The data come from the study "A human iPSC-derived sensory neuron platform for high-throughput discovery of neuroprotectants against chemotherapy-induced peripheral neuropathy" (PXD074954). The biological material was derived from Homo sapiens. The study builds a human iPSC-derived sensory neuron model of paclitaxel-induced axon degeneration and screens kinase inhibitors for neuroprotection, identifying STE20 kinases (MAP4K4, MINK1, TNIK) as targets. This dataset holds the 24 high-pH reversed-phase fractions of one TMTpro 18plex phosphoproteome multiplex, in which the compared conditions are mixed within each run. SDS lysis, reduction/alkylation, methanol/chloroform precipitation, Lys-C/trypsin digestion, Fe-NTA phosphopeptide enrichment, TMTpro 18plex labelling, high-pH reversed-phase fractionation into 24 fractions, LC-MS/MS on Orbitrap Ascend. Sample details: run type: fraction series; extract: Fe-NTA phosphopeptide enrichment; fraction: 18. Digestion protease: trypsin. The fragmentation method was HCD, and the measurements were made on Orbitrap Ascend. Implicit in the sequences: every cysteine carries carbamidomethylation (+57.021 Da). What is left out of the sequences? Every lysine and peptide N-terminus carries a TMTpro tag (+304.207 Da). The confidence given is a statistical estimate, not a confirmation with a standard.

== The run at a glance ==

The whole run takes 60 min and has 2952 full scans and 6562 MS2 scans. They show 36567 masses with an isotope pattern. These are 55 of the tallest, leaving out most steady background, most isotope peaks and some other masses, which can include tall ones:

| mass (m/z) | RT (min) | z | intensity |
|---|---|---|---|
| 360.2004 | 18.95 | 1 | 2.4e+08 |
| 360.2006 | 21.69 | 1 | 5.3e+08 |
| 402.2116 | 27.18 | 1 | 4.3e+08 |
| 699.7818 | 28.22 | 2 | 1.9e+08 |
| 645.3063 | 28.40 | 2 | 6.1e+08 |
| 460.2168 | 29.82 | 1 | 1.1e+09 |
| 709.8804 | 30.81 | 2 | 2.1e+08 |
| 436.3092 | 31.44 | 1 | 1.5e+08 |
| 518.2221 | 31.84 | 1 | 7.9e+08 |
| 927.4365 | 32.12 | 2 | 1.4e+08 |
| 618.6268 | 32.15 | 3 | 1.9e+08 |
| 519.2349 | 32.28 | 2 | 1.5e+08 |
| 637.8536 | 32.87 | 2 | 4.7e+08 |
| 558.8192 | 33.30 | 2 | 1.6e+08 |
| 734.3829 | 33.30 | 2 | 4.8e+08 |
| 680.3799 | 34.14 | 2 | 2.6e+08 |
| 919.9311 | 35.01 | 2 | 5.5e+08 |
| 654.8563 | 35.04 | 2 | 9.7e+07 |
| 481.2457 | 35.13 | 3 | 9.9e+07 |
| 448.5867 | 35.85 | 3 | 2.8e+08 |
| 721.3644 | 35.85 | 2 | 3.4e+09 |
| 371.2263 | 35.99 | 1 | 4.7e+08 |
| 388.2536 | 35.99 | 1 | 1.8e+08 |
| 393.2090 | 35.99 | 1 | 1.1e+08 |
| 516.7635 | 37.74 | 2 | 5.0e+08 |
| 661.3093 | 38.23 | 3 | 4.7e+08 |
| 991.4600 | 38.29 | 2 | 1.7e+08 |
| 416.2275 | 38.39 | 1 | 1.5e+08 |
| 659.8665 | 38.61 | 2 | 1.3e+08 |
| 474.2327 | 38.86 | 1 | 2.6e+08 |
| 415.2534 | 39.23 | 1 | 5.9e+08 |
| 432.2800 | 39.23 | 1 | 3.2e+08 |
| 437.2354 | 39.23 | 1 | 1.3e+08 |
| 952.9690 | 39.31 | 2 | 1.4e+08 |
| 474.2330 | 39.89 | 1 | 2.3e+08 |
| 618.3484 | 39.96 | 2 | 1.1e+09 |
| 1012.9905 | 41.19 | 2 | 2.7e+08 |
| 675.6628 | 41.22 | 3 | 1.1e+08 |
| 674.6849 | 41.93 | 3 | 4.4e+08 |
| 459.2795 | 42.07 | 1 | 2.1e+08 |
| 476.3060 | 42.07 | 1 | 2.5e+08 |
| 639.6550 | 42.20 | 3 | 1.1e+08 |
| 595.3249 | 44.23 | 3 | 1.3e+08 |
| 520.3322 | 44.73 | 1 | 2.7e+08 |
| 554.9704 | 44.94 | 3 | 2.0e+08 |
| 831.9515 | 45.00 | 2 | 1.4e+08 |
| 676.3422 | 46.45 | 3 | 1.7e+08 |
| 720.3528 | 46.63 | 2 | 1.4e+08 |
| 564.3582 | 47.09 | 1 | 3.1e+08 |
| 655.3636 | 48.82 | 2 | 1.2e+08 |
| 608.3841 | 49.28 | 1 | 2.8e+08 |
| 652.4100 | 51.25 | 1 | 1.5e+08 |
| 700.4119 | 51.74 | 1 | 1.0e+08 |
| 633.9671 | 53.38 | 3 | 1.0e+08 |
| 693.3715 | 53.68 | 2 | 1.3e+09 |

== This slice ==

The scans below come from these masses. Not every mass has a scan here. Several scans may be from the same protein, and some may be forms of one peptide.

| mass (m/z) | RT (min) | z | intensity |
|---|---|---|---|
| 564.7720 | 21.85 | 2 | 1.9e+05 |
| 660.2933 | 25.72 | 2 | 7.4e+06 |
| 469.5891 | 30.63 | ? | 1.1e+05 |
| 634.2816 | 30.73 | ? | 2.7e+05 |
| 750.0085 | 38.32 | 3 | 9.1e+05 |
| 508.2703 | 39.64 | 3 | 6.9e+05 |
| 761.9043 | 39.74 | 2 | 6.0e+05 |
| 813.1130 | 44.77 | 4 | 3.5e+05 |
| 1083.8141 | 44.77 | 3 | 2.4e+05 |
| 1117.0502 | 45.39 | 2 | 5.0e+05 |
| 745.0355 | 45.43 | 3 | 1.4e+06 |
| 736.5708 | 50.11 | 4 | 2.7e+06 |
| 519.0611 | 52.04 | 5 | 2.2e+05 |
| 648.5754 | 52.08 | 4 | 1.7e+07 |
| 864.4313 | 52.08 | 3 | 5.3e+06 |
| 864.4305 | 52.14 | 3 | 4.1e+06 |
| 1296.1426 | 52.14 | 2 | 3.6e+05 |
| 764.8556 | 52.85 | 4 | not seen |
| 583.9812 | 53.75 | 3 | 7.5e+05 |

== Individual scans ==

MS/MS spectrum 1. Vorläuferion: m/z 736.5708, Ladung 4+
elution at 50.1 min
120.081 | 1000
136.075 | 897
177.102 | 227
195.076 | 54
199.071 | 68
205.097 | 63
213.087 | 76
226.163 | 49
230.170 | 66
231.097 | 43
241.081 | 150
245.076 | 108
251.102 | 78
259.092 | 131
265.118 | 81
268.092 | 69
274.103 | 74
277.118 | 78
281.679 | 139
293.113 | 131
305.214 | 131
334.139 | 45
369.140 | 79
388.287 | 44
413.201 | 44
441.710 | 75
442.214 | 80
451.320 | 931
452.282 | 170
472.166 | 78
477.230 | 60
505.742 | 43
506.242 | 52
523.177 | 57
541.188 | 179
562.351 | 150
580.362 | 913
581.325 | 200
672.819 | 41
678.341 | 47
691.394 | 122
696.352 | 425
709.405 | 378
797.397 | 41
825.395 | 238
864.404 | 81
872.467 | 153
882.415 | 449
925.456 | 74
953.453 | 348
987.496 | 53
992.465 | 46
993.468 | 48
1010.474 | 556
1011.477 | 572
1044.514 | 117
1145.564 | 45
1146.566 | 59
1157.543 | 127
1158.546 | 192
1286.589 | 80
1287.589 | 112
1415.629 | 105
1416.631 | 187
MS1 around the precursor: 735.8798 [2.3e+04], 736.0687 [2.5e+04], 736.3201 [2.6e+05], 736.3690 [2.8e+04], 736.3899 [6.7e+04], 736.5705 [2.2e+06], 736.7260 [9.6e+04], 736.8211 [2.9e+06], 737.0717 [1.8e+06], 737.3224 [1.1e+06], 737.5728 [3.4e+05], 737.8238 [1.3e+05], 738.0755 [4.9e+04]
Peptide call: FEDEGAGFEESS[Phospho]ETGDYEEK (0.50) or FEDEGAGFEES[Phospho]SETGDYEEK (0.45)
Labelled peaks under the best match:
  120.081 imm(F)
  136.075 imm(Y)
  177.102 internal GF-CO
  205.097 internal GF
  213.087 internal ET-H2O
  226.163 y1²⁺
  231.097 internal ET
  241.081 internal EE-H2O
  245.076 internal ED
  259.092 internal EE
  265.118 internal YE-CO
  274.103 internal TGD
  277.118 internal FE
  281.679 y2-H2O²⁺
  293.113 internal YE
  305.214 whole tag
  334.139 internal GFE
  451.320 y1
  452.282 b1
  562.351 y2-H2O
  580.362 y2
  581.325 b2
  678.341 b3-H2O
  691.394 y3-H2O
  696.352 b3
  709.405 y3
  797.397 a4
  825.395 b4
  864.404 b5-H2O
  872.467 y4
  882.415 b5
  925.456 a6
  953.453 b6
  987.496 y5
  992.465 b7-H2O
  993.468 b7-H2O 13C
  1010.474 b7
  1011.477 b7 13C
  1044.514 y6
  1145.564 y7
  1146.566 y7 13C
  1157.543 b8
  1286.589 b9
  1287.589 b9 13C
  1415.629 b10

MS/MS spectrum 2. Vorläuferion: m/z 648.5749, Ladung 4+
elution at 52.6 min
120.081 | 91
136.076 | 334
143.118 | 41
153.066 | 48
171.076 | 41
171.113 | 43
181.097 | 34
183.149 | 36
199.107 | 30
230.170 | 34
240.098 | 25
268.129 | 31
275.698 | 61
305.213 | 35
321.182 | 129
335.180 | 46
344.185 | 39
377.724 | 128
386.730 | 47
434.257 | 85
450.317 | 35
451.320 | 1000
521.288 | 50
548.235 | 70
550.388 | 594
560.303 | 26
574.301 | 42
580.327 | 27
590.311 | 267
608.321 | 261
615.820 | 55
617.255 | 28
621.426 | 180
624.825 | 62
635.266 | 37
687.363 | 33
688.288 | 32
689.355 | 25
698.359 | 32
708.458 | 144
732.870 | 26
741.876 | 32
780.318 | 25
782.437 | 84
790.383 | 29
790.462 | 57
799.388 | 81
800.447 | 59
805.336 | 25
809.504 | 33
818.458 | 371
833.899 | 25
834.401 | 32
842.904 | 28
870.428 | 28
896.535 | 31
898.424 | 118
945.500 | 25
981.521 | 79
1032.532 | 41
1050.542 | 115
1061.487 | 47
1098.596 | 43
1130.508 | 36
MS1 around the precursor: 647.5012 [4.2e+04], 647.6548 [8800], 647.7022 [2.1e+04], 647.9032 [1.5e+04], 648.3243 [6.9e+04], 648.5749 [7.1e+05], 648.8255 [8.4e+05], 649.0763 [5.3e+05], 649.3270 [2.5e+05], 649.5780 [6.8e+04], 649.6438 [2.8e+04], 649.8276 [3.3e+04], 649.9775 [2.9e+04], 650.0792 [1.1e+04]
Peptide call: ESS[Phospho]PLYSPTFSDSTSAVK (0.50) or ESSPLYS[Phospho]PTFSDSTSAVK (0.45)
Labelled peaks under the best match:
  120.081 imm(F)
  136.076 imm(Y)
  143.118 internal AV-CO
  171.113 internal AV
  181.097 internal PT-H2O
  199.107 internal PT
  275.698 y2²⁺
  305.213 whole tag
  434.257 b1
  451.320 y1
  521.288 b2
  548.235 internal PTFSD
  550.388 y2
  590.311 b3-H3PO4
  621.426 y3
  635.266 internal PTFSDS
  687.363 b4-H3PO4
  688.288 b3
  708.458 y4
  800.447 b5-H3PO4
  809.504 y5
  870.428 a5
  896.535 y6
  898.424 b5
  1050.542 b7-H3PO4
  1061.487 b6
  1098.596 y8
  1130.508 b7-H2O

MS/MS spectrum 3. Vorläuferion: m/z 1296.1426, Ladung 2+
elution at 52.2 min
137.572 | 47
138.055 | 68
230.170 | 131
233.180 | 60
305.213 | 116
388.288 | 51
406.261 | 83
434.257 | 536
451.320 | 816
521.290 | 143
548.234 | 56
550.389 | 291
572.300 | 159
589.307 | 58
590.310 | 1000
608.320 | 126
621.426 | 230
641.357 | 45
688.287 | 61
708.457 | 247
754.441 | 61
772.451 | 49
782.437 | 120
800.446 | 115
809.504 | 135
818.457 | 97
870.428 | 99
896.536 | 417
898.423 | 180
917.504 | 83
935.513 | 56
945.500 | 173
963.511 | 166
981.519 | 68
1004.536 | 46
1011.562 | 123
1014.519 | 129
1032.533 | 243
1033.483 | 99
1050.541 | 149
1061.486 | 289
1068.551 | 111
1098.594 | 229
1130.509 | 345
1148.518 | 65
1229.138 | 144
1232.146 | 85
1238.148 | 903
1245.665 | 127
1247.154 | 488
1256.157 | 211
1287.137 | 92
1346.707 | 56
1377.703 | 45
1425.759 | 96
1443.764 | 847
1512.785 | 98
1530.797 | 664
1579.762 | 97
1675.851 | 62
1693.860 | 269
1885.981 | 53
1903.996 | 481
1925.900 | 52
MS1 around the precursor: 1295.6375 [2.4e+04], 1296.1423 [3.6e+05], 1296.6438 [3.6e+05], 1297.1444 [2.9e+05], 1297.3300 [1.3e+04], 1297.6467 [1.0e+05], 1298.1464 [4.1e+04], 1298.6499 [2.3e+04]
Peptide call: ESS[Phospho]PLYSPTFSDSTSAVK (0.99)
Labelled peaks:
  305.213 whole tag
  406.261 a1
  434.257 b1
  451.320 y1
  521.290 b2
  548.234 internal PTFSD
  550.389 y2
  590.310 b3-H3PO4
  621.426 y3
  688.287 b3
  708.457 y4
  800.446 b5-H3PO4
  809.504 y5
  870.428 a5
  896.536 y6
  898.423 b5
  963.511 b6-H3PO4
  1011.562 y7
  1050.541 b7-H3PO4
  1061.486 b6
  1098.594 y8
  1130.509 b7-H2O
  1148.518 b7
  1245.665 y9
  1247.154 parent-H3PO4²⁺
  1287.137 parent-H2O²⁺
  1346.707 y10
  1425.759 y11-H2O
  1443.764 y11
  1512.785 y12-H2O
  1530.797 y12
  1675.851 y13-H2O
  1693.860 y13
  1885.981 y15-H2O
  1903.996 y15

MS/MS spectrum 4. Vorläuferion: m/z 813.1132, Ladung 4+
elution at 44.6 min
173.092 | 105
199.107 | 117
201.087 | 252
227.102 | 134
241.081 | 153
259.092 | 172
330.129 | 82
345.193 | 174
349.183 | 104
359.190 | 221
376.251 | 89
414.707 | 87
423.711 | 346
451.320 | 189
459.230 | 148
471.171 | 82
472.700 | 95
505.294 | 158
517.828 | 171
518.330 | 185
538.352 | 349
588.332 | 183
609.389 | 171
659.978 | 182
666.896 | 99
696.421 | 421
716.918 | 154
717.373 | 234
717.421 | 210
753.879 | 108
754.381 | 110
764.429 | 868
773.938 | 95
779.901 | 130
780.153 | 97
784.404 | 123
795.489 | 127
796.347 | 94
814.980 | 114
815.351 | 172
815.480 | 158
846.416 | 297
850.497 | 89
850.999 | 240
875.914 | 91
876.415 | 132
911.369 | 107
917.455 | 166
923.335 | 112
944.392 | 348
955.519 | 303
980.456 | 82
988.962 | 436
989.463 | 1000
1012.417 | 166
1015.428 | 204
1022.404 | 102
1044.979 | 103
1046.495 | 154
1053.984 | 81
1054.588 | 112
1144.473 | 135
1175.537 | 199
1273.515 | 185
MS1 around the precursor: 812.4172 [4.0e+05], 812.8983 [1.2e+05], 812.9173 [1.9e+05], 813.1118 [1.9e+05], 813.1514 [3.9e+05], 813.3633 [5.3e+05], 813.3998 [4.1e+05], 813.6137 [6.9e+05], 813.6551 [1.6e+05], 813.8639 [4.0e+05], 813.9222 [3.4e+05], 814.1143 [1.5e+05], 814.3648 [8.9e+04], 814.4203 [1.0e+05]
Peptide call: AET[Phospho]EEAEEPEEDGEEHVCVSASK (0.99)
Labelled peaks:
  173.092 internal EA-CO
  199.107 internal EP-CO
  201.087 internal EA
  227.102 internal EP
  241.081 internal EE-H2O
  259.092 internal EE
  330.129 internal EEA
  376.251 b1
  451.320 y1
  471.171 internal PEED
  505.294 b2
  538.352 y2
  588.332 b3-H3PO4
  609.389 y3
  696.421 y4
  717.373 b4-H3PO4
  753.879 y11²⁺
  754.381 y11²⁺ 13C
  795.489 y5
  815.351 b4
  846.416 b5-H3PO4
  875.914 y13²⁺
  876.415 y13²⁺ 13C
  917.455 b6-H3PO4
  944.392 b5
  955.519 y6
  980.456 y15-NH3²⁺
  988.962 y15²⁺
  989.463 y15²⁺ 13C
  1015.428 b6
  1044.979 y16-NH3²⁺
  1046.495 b7-H3PO4
  1054.588 y7
  1144.473 b7
  1175.537 b8-H3PO4
  1273.515 b8

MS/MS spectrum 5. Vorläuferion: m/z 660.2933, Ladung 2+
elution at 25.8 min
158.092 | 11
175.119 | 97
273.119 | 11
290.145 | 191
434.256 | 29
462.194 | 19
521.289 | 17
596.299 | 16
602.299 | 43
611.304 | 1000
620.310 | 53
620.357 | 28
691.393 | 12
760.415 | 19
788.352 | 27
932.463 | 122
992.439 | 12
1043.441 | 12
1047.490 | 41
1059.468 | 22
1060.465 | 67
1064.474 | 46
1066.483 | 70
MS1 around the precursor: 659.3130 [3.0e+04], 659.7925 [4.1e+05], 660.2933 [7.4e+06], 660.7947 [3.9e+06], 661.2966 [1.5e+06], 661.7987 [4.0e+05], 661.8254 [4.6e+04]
Peptide call: ESVAS[Phospho]GDDR (0.99)
Labelled peaks:
  158.092 y1-NH3
  175.119 y1
  273.119 y2-NH3
  290.145 y2
  434.256 b1
  462.194 y4
  521.289 b2
  611.304 parent-H3PO4²⁺
  620.357 b3
  691.393 b4
  760.415 b5-H3PO4
  788.352 y8-H3PO4
  932.463 b7-H3PO4
  1047.490 b8-H3PO4

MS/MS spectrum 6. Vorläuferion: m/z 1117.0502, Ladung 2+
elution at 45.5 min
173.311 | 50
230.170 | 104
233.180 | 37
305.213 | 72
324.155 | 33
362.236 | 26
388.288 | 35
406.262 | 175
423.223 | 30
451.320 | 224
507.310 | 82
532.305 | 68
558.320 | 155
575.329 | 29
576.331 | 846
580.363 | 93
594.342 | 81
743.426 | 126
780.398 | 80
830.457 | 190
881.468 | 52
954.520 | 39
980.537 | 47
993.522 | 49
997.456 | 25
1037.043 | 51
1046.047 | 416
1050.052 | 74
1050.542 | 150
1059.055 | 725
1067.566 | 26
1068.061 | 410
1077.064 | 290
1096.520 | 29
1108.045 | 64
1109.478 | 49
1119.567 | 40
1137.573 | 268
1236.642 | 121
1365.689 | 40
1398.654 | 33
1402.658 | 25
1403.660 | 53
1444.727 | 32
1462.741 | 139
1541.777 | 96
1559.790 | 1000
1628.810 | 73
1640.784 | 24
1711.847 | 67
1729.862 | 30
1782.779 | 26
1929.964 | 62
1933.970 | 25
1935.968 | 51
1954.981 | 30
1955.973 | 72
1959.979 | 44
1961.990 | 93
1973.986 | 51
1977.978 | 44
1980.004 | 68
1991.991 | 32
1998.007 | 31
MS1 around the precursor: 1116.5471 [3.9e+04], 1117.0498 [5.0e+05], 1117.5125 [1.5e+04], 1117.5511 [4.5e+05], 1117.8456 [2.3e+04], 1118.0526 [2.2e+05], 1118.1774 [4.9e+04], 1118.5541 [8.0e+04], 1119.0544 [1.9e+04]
Peptide call: TTS[Phospho]PPEVSGYSYEK (0.99)
Labelled peaks:
  305.213 whole tag
  324.155 internal PPE
  406.262 b1
  423.223 internal PPEV
  451.320 y1
  507.310 b2
  576.331 b3-H3PO4
  580.363 y2
  743.426 y3
  780.398 y11²⁺
  830.457 y4
  993.522 y5
  997.456 b6
  1050.542 y6
  1068.061 parent-H3PO4²⁺
  1096.520 b7
  1108.045 parent-H2O²⁺
  1119.567 y7-H2O
  1137.573 y7
  1236.642 y8
  1365.689 y9
  1444.727 y10-H2O
  1462.741 y10
  1541.777 y11-H2O
  1559.790 y11
  1628.810 y12-H3PO4
  1729.862 y13-H3PO4
  1782.779 b13

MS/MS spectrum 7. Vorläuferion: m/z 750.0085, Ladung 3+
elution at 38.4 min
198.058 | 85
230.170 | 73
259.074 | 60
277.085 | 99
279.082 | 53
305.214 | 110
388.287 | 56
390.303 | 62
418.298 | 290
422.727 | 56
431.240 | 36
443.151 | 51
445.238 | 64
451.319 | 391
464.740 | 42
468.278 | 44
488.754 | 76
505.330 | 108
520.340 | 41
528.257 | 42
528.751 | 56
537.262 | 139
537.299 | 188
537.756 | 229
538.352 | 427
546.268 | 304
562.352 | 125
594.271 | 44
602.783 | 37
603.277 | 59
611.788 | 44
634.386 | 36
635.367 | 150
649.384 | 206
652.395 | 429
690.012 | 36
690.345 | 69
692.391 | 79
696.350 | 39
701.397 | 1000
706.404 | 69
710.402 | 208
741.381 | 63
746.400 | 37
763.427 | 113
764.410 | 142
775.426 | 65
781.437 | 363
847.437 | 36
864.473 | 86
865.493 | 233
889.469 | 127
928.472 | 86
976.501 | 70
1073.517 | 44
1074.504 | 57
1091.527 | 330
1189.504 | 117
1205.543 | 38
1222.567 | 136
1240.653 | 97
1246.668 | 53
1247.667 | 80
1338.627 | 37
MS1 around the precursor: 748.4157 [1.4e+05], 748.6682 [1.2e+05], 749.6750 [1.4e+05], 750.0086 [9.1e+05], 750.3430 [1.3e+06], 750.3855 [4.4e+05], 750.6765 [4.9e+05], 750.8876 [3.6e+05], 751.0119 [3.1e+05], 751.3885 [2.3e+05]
Peptide call: ISGSGS[Phospho]NSDMM[Oxidation]ENSK (0.98)
Labelled peaks:
  259.074 internal M[Oxidation]E-H2O
  277.085 internal M[Oxidation]E
  279.082 internal MM[Oxidation]
  305.214 whole tag
  390.303 a1
  418.298 b1
  451.319 y1
  464.740 y5²⁺
  505.330 b2
  520.340 y2-H2O
  538.352 y2
  562.352 b3
  634.386 y3-H2O
  635.367 y3-NH3
  649.384 b4
  652.395 y3
  706.404 b5
  763.427 y4-H2O
  764.410 y4-NH3
  775.426 b6-H3PO4
  781.437 y4
  864.473 y5-CH4SO
  889.469 b7-H3PO4
  928.472 y5
  976.501 b8-H3PO4
  1091.527 b9-H3PO4
  1189.504 b9
  1222.567 b10-H3PO4

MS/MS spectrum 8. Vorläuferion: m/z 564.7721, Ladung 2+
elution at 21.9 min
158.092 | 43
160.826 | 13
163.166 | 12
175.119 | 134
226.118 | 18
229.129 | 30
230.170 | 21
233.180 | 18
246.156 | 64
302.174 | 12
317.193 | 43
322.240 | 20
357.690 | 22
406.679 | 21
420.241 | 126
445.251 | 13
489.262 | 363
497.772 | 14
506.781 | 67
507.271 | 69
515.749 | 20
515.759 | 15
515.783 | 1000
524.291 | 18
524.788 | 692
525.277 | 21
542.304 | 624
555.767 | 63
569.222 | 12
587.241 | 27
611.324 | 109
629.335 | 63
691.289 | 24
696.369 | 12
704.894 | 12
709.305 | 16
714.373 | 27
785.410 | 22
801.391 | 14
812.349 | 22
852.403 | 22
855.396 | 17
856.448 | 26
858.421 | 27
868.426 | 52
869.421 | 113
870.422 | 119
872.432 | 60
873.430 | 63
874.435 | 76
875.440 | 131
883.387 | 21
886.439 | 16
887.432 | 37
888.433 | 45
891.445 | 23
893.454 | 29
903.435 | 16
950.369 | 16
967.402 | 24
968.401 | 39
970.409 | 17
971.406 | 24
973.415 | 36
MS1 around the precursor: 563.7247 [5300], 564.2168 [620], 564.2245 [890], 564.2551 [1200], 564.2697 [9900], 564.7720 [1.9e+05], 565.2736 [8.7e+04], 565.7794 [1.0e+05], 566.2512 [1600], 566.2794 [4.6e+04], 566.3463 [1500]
Peptide call: DS[Phospho]PQAAR (0.99)
Labelled peaks:
  158.092 y1-NH3
  175.119 y1
  226.118 internal PQ
  229.129 y2-NH3
  246.156 y2
  317.193 y3
  420.241 b1
  445.251 y4
  489.262 b2-H3PO4
  515.783 parent-H3PO4²⁺
  525.277 y5-NH3
  542.304 y5
  555.767 parent-H2O²⁺
  569.222 b2-H2O
  587.241 b2
  611.324 y6-H3PO4
  691.289 y6-H2O
  709.305 y6
  714.373 b4-H3PO4
  785.410 b5-H3PO4
  812.349 b4
  855.396 a5
  856.448 b6-H3PO4
  883.387 b5

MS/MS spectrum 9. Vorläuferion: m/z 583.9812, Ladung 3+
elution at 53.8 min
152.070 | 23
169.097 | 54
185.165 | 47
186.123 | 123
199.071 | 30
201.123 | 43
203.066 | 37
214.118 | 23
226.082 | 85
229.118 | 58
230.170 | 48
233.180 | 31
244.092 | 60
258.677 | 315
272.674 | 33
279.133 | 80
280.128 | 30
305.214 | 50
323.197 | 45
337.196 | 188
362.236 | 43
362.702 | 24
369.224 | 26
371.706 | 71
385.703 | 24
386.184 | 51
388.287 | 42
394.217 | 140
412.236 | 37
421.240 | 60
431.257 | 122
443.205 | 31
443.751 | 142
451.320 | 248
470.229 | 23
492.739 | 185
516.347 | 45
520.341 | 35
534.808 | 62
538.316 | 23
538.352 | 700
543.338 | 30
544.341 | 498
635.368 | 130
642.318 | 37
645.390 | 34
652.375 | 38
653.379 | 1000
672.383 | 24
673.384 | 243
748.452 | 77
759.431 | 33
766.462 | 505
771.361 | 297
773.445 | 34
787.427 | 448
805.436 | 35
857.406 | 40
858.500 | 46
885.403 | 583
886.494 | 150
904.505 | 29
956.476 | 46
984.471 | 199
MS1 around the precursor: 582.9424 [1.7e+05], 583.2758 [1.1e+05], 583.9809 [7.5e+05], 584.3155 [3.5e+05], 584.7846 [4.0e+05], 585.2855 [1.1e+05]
Peptide call: GS[Phospho]LENVLDSK (0.99)
Labelled peaks:
  186.123 internal NV-CO
  201.123 internal LD-CO
  203.066 internal DS
  214.118 internal NV
  226.082 internal EN-H2O
  229.118 internal LD
  244.092 internal EN
  305.214 whole tag
  362.236 b1
  431.257 b2-H3PO4
  451.320 y1
  520.341 y2-H2O
  538.352 y2
  544.341 b3-H3PO4
  635.368 y3-H2O
  642.318 b3
  653.379 y3
  673.384 b4-H3PO4
  748.452 y4-H2O
  766.462 y4
  771.361 b4
  787.427 b5-H3PO4
  857.406 a5
  885.403 b5
  886.494 b6-H3PO4
  956.476 a6
  984.471 b6

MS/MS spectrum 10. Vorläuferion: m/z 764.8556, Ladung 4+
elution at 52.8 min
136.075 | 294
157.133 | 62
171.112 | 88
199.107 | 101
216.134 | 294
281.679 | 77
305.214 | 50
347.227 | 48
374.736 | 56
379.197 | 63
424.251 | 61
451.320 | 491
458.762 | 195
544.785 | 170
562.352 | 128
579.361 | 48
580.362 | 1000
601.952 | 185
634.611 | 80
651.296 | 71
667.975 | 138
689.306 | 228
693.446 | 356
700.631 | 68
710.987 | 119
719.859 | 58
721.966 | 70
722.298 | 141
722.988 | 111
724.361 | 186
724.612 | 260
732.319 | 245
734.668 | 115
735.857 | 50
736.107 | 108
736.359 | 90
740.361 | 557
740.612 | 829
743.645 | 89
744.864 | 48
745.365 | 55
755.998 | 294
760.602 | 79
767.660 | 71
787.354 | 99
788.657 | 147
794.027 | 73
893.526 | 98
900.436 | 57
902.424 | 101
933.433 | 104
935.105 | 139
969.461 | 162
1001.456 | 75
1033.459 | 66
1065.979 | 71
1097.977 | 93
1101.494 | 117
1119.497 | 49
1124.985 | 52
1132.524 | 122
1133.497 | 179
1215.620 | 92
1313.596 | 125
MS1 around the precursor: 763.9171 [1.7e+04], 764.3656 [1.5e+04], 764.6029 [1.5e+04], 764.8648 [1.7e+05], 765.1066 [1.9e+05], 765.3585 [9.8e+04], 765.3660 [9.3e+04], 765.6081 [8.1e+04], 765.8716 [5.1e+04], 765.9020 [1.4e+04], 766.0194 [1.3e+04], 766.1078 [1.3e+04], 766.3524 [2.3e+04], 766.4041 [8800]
Peptide call: RESVAS[Phospho]GDDRAEEDM[Oxidation]DEAIEK (0.95)
Labelled peaks:
  171.112 internal VA
  281.679 y2-H2O²⁺
  305.214 whole tag
  347.227 y3²⁺
  424.251 b5²⁺
  451.320 y1
  458.762 b6-H3PO4²⁺
  544.785 b8-H3PO4²⁺
  562.352 y2-H2O
  580.362 y2
  634.611 b14³⁺
  693.446 y3
  721.966 b16³⁺
  722.298 b16³⁺ 13C
  740.361 parent-H3PO4⁴⁺
  740.612 parent-H3PO4⁴⁺ 13C
  760.602 parent-NH3⁴⁺
  788.657 b18³⁺
  893.526 y5
  902.424 b14-H3PO4²⁺
  1033.459 b16-H3PO4²⁺
  1097.977 b17-H3PO4²⁺
  1133.497 b18-H3PO4²⁺

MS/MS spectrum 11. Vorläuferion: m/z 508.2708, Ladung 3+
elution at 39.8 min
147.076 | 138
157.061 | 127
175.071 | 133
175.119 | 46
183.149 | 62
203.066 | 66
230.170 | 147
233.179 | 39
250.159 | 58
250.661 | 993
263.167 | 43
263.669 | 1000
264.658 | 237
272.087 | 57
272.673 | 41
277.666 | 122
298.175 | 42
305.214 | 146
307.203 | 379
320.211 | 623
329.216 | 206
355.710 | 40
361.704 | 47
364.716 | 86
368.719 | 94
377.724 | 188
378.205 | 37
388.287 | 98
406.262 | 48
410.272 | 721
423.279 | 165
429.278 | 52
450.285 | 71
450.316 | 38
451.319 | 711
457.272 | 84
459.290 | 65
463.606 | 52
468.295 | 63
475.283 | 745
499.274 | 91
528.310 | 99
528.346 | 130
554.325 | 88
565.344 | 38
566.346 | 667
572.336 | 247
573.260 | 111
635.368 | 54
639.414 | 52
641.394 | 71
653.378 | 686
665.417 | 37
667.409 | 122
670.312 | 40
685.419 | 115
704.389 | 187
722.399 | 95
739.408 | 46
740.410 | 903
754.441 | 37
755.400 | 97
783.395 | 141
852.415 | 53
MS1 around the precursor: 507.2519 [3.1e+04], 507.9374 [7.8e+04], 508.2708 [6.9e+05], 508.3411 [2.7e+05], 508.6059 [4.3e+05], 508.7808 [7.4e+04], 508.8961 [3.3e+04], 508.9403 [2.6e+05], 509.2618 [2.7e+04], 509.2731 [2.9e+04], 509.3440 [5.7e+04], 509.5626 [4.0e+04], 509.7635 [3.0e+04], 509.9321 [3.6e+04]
Peptide call: TS[Phospho]PLSSDK (0.99)
Labelled peaks:
  298.175 internal PLS
  305.214 whole tag
  361.704 y4-H2O²⁺
  406.262 b1
  451.319 y1
  475.283 b2-H3PO4
  566.346 y2
  572.336 b3-H3PO4
  573.260 b2
  635.368 y3-H2O
  653.378 y3
  670.312 b3
  685.419 b4-H3PO4
  722.399 y4-H2O
  740.410 y4
  755.400 a4
  783.395 b4
  852.415 b5-H2O

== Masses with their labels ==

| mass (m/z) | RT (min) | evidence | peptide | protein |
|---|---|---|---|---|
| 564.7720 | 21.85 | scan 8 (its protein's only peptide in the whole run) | DS[Phospho]PQAAR | AKNA (rests on one peptide) |
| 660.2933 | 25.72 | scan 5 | ESVAS[Phospho]GDDR | MAP1B |
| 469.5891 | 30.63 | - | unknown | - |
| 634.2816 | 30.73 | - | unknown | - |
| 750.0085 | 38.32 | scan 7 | ISGSGS[Phospho]NSDMM[Oxidation]ENSK | ATRX |
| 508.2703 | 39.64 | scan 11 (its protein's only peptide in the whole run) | TS[Phospho]PLSSDK | SETDB2 (rests on one peptide) |
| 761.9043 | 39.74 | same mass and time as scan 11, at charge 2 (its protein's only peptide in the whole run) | TS[Phospho]PLSSDK | SETDB2 (rests on one peptide) |
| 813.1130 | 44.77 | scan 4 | AET[Phospho]EEAEEPEEDGEEHVCVSASK | MAP1B |
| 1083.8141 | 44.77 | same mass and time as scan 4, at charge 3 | AET[Phospho]EEAEEPEEDGEEHVCVSASK | MAP1B |
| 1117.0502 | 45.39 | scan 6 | TTS[Phospho]PPEVSGYSYEK | MAP1B |
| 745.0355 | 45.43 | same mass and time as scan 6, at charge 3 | TTS[Phospho]PPEVSGYSYEK | MAP1B |
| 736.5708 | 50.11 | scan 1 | FEDEGAGFEESS[Phospho]ETGDYEEK (site uncertain) | MAP1B |
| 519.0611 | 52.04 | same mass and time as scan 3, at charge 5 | ESS[Phospho]PLYSPTFSDSTSAVK | MAP1B |
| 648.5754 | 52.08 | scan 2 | ESS[Phospho]PLYSPTFSDSTSAVK (site uncertain) | MAP1B |
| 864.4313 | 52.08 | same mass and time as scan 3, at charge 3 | ESS[Phospho]PLYSPTFSDSTSAVK | MAP1B |
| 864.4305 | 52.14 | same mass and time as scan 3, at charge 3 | ESS[Phospho]PLYSPTFSDSTSAVK | MAP1B |
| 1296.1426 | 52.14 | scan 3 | ESS[Phospho]PLYSPTFSDSTSAVK | MAP1B |
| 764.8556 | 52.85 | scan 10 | RESVAS[Phospho]GDDRAEEDM[Oxidation]DEAIEK | MAP1B |
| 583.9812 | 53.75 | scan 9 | GS[Phospho]LENVLDSK | USP8 |

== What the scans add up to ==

- Scans 1, 2, 3, 4, 5, 6 and 10: 6 peptides of Microtubule-associated protein 1B (MAP1B, P46821). These scans cover residues 926-968, 990-1010, 1791-1808 and 1963-1976 of its 2468 residues.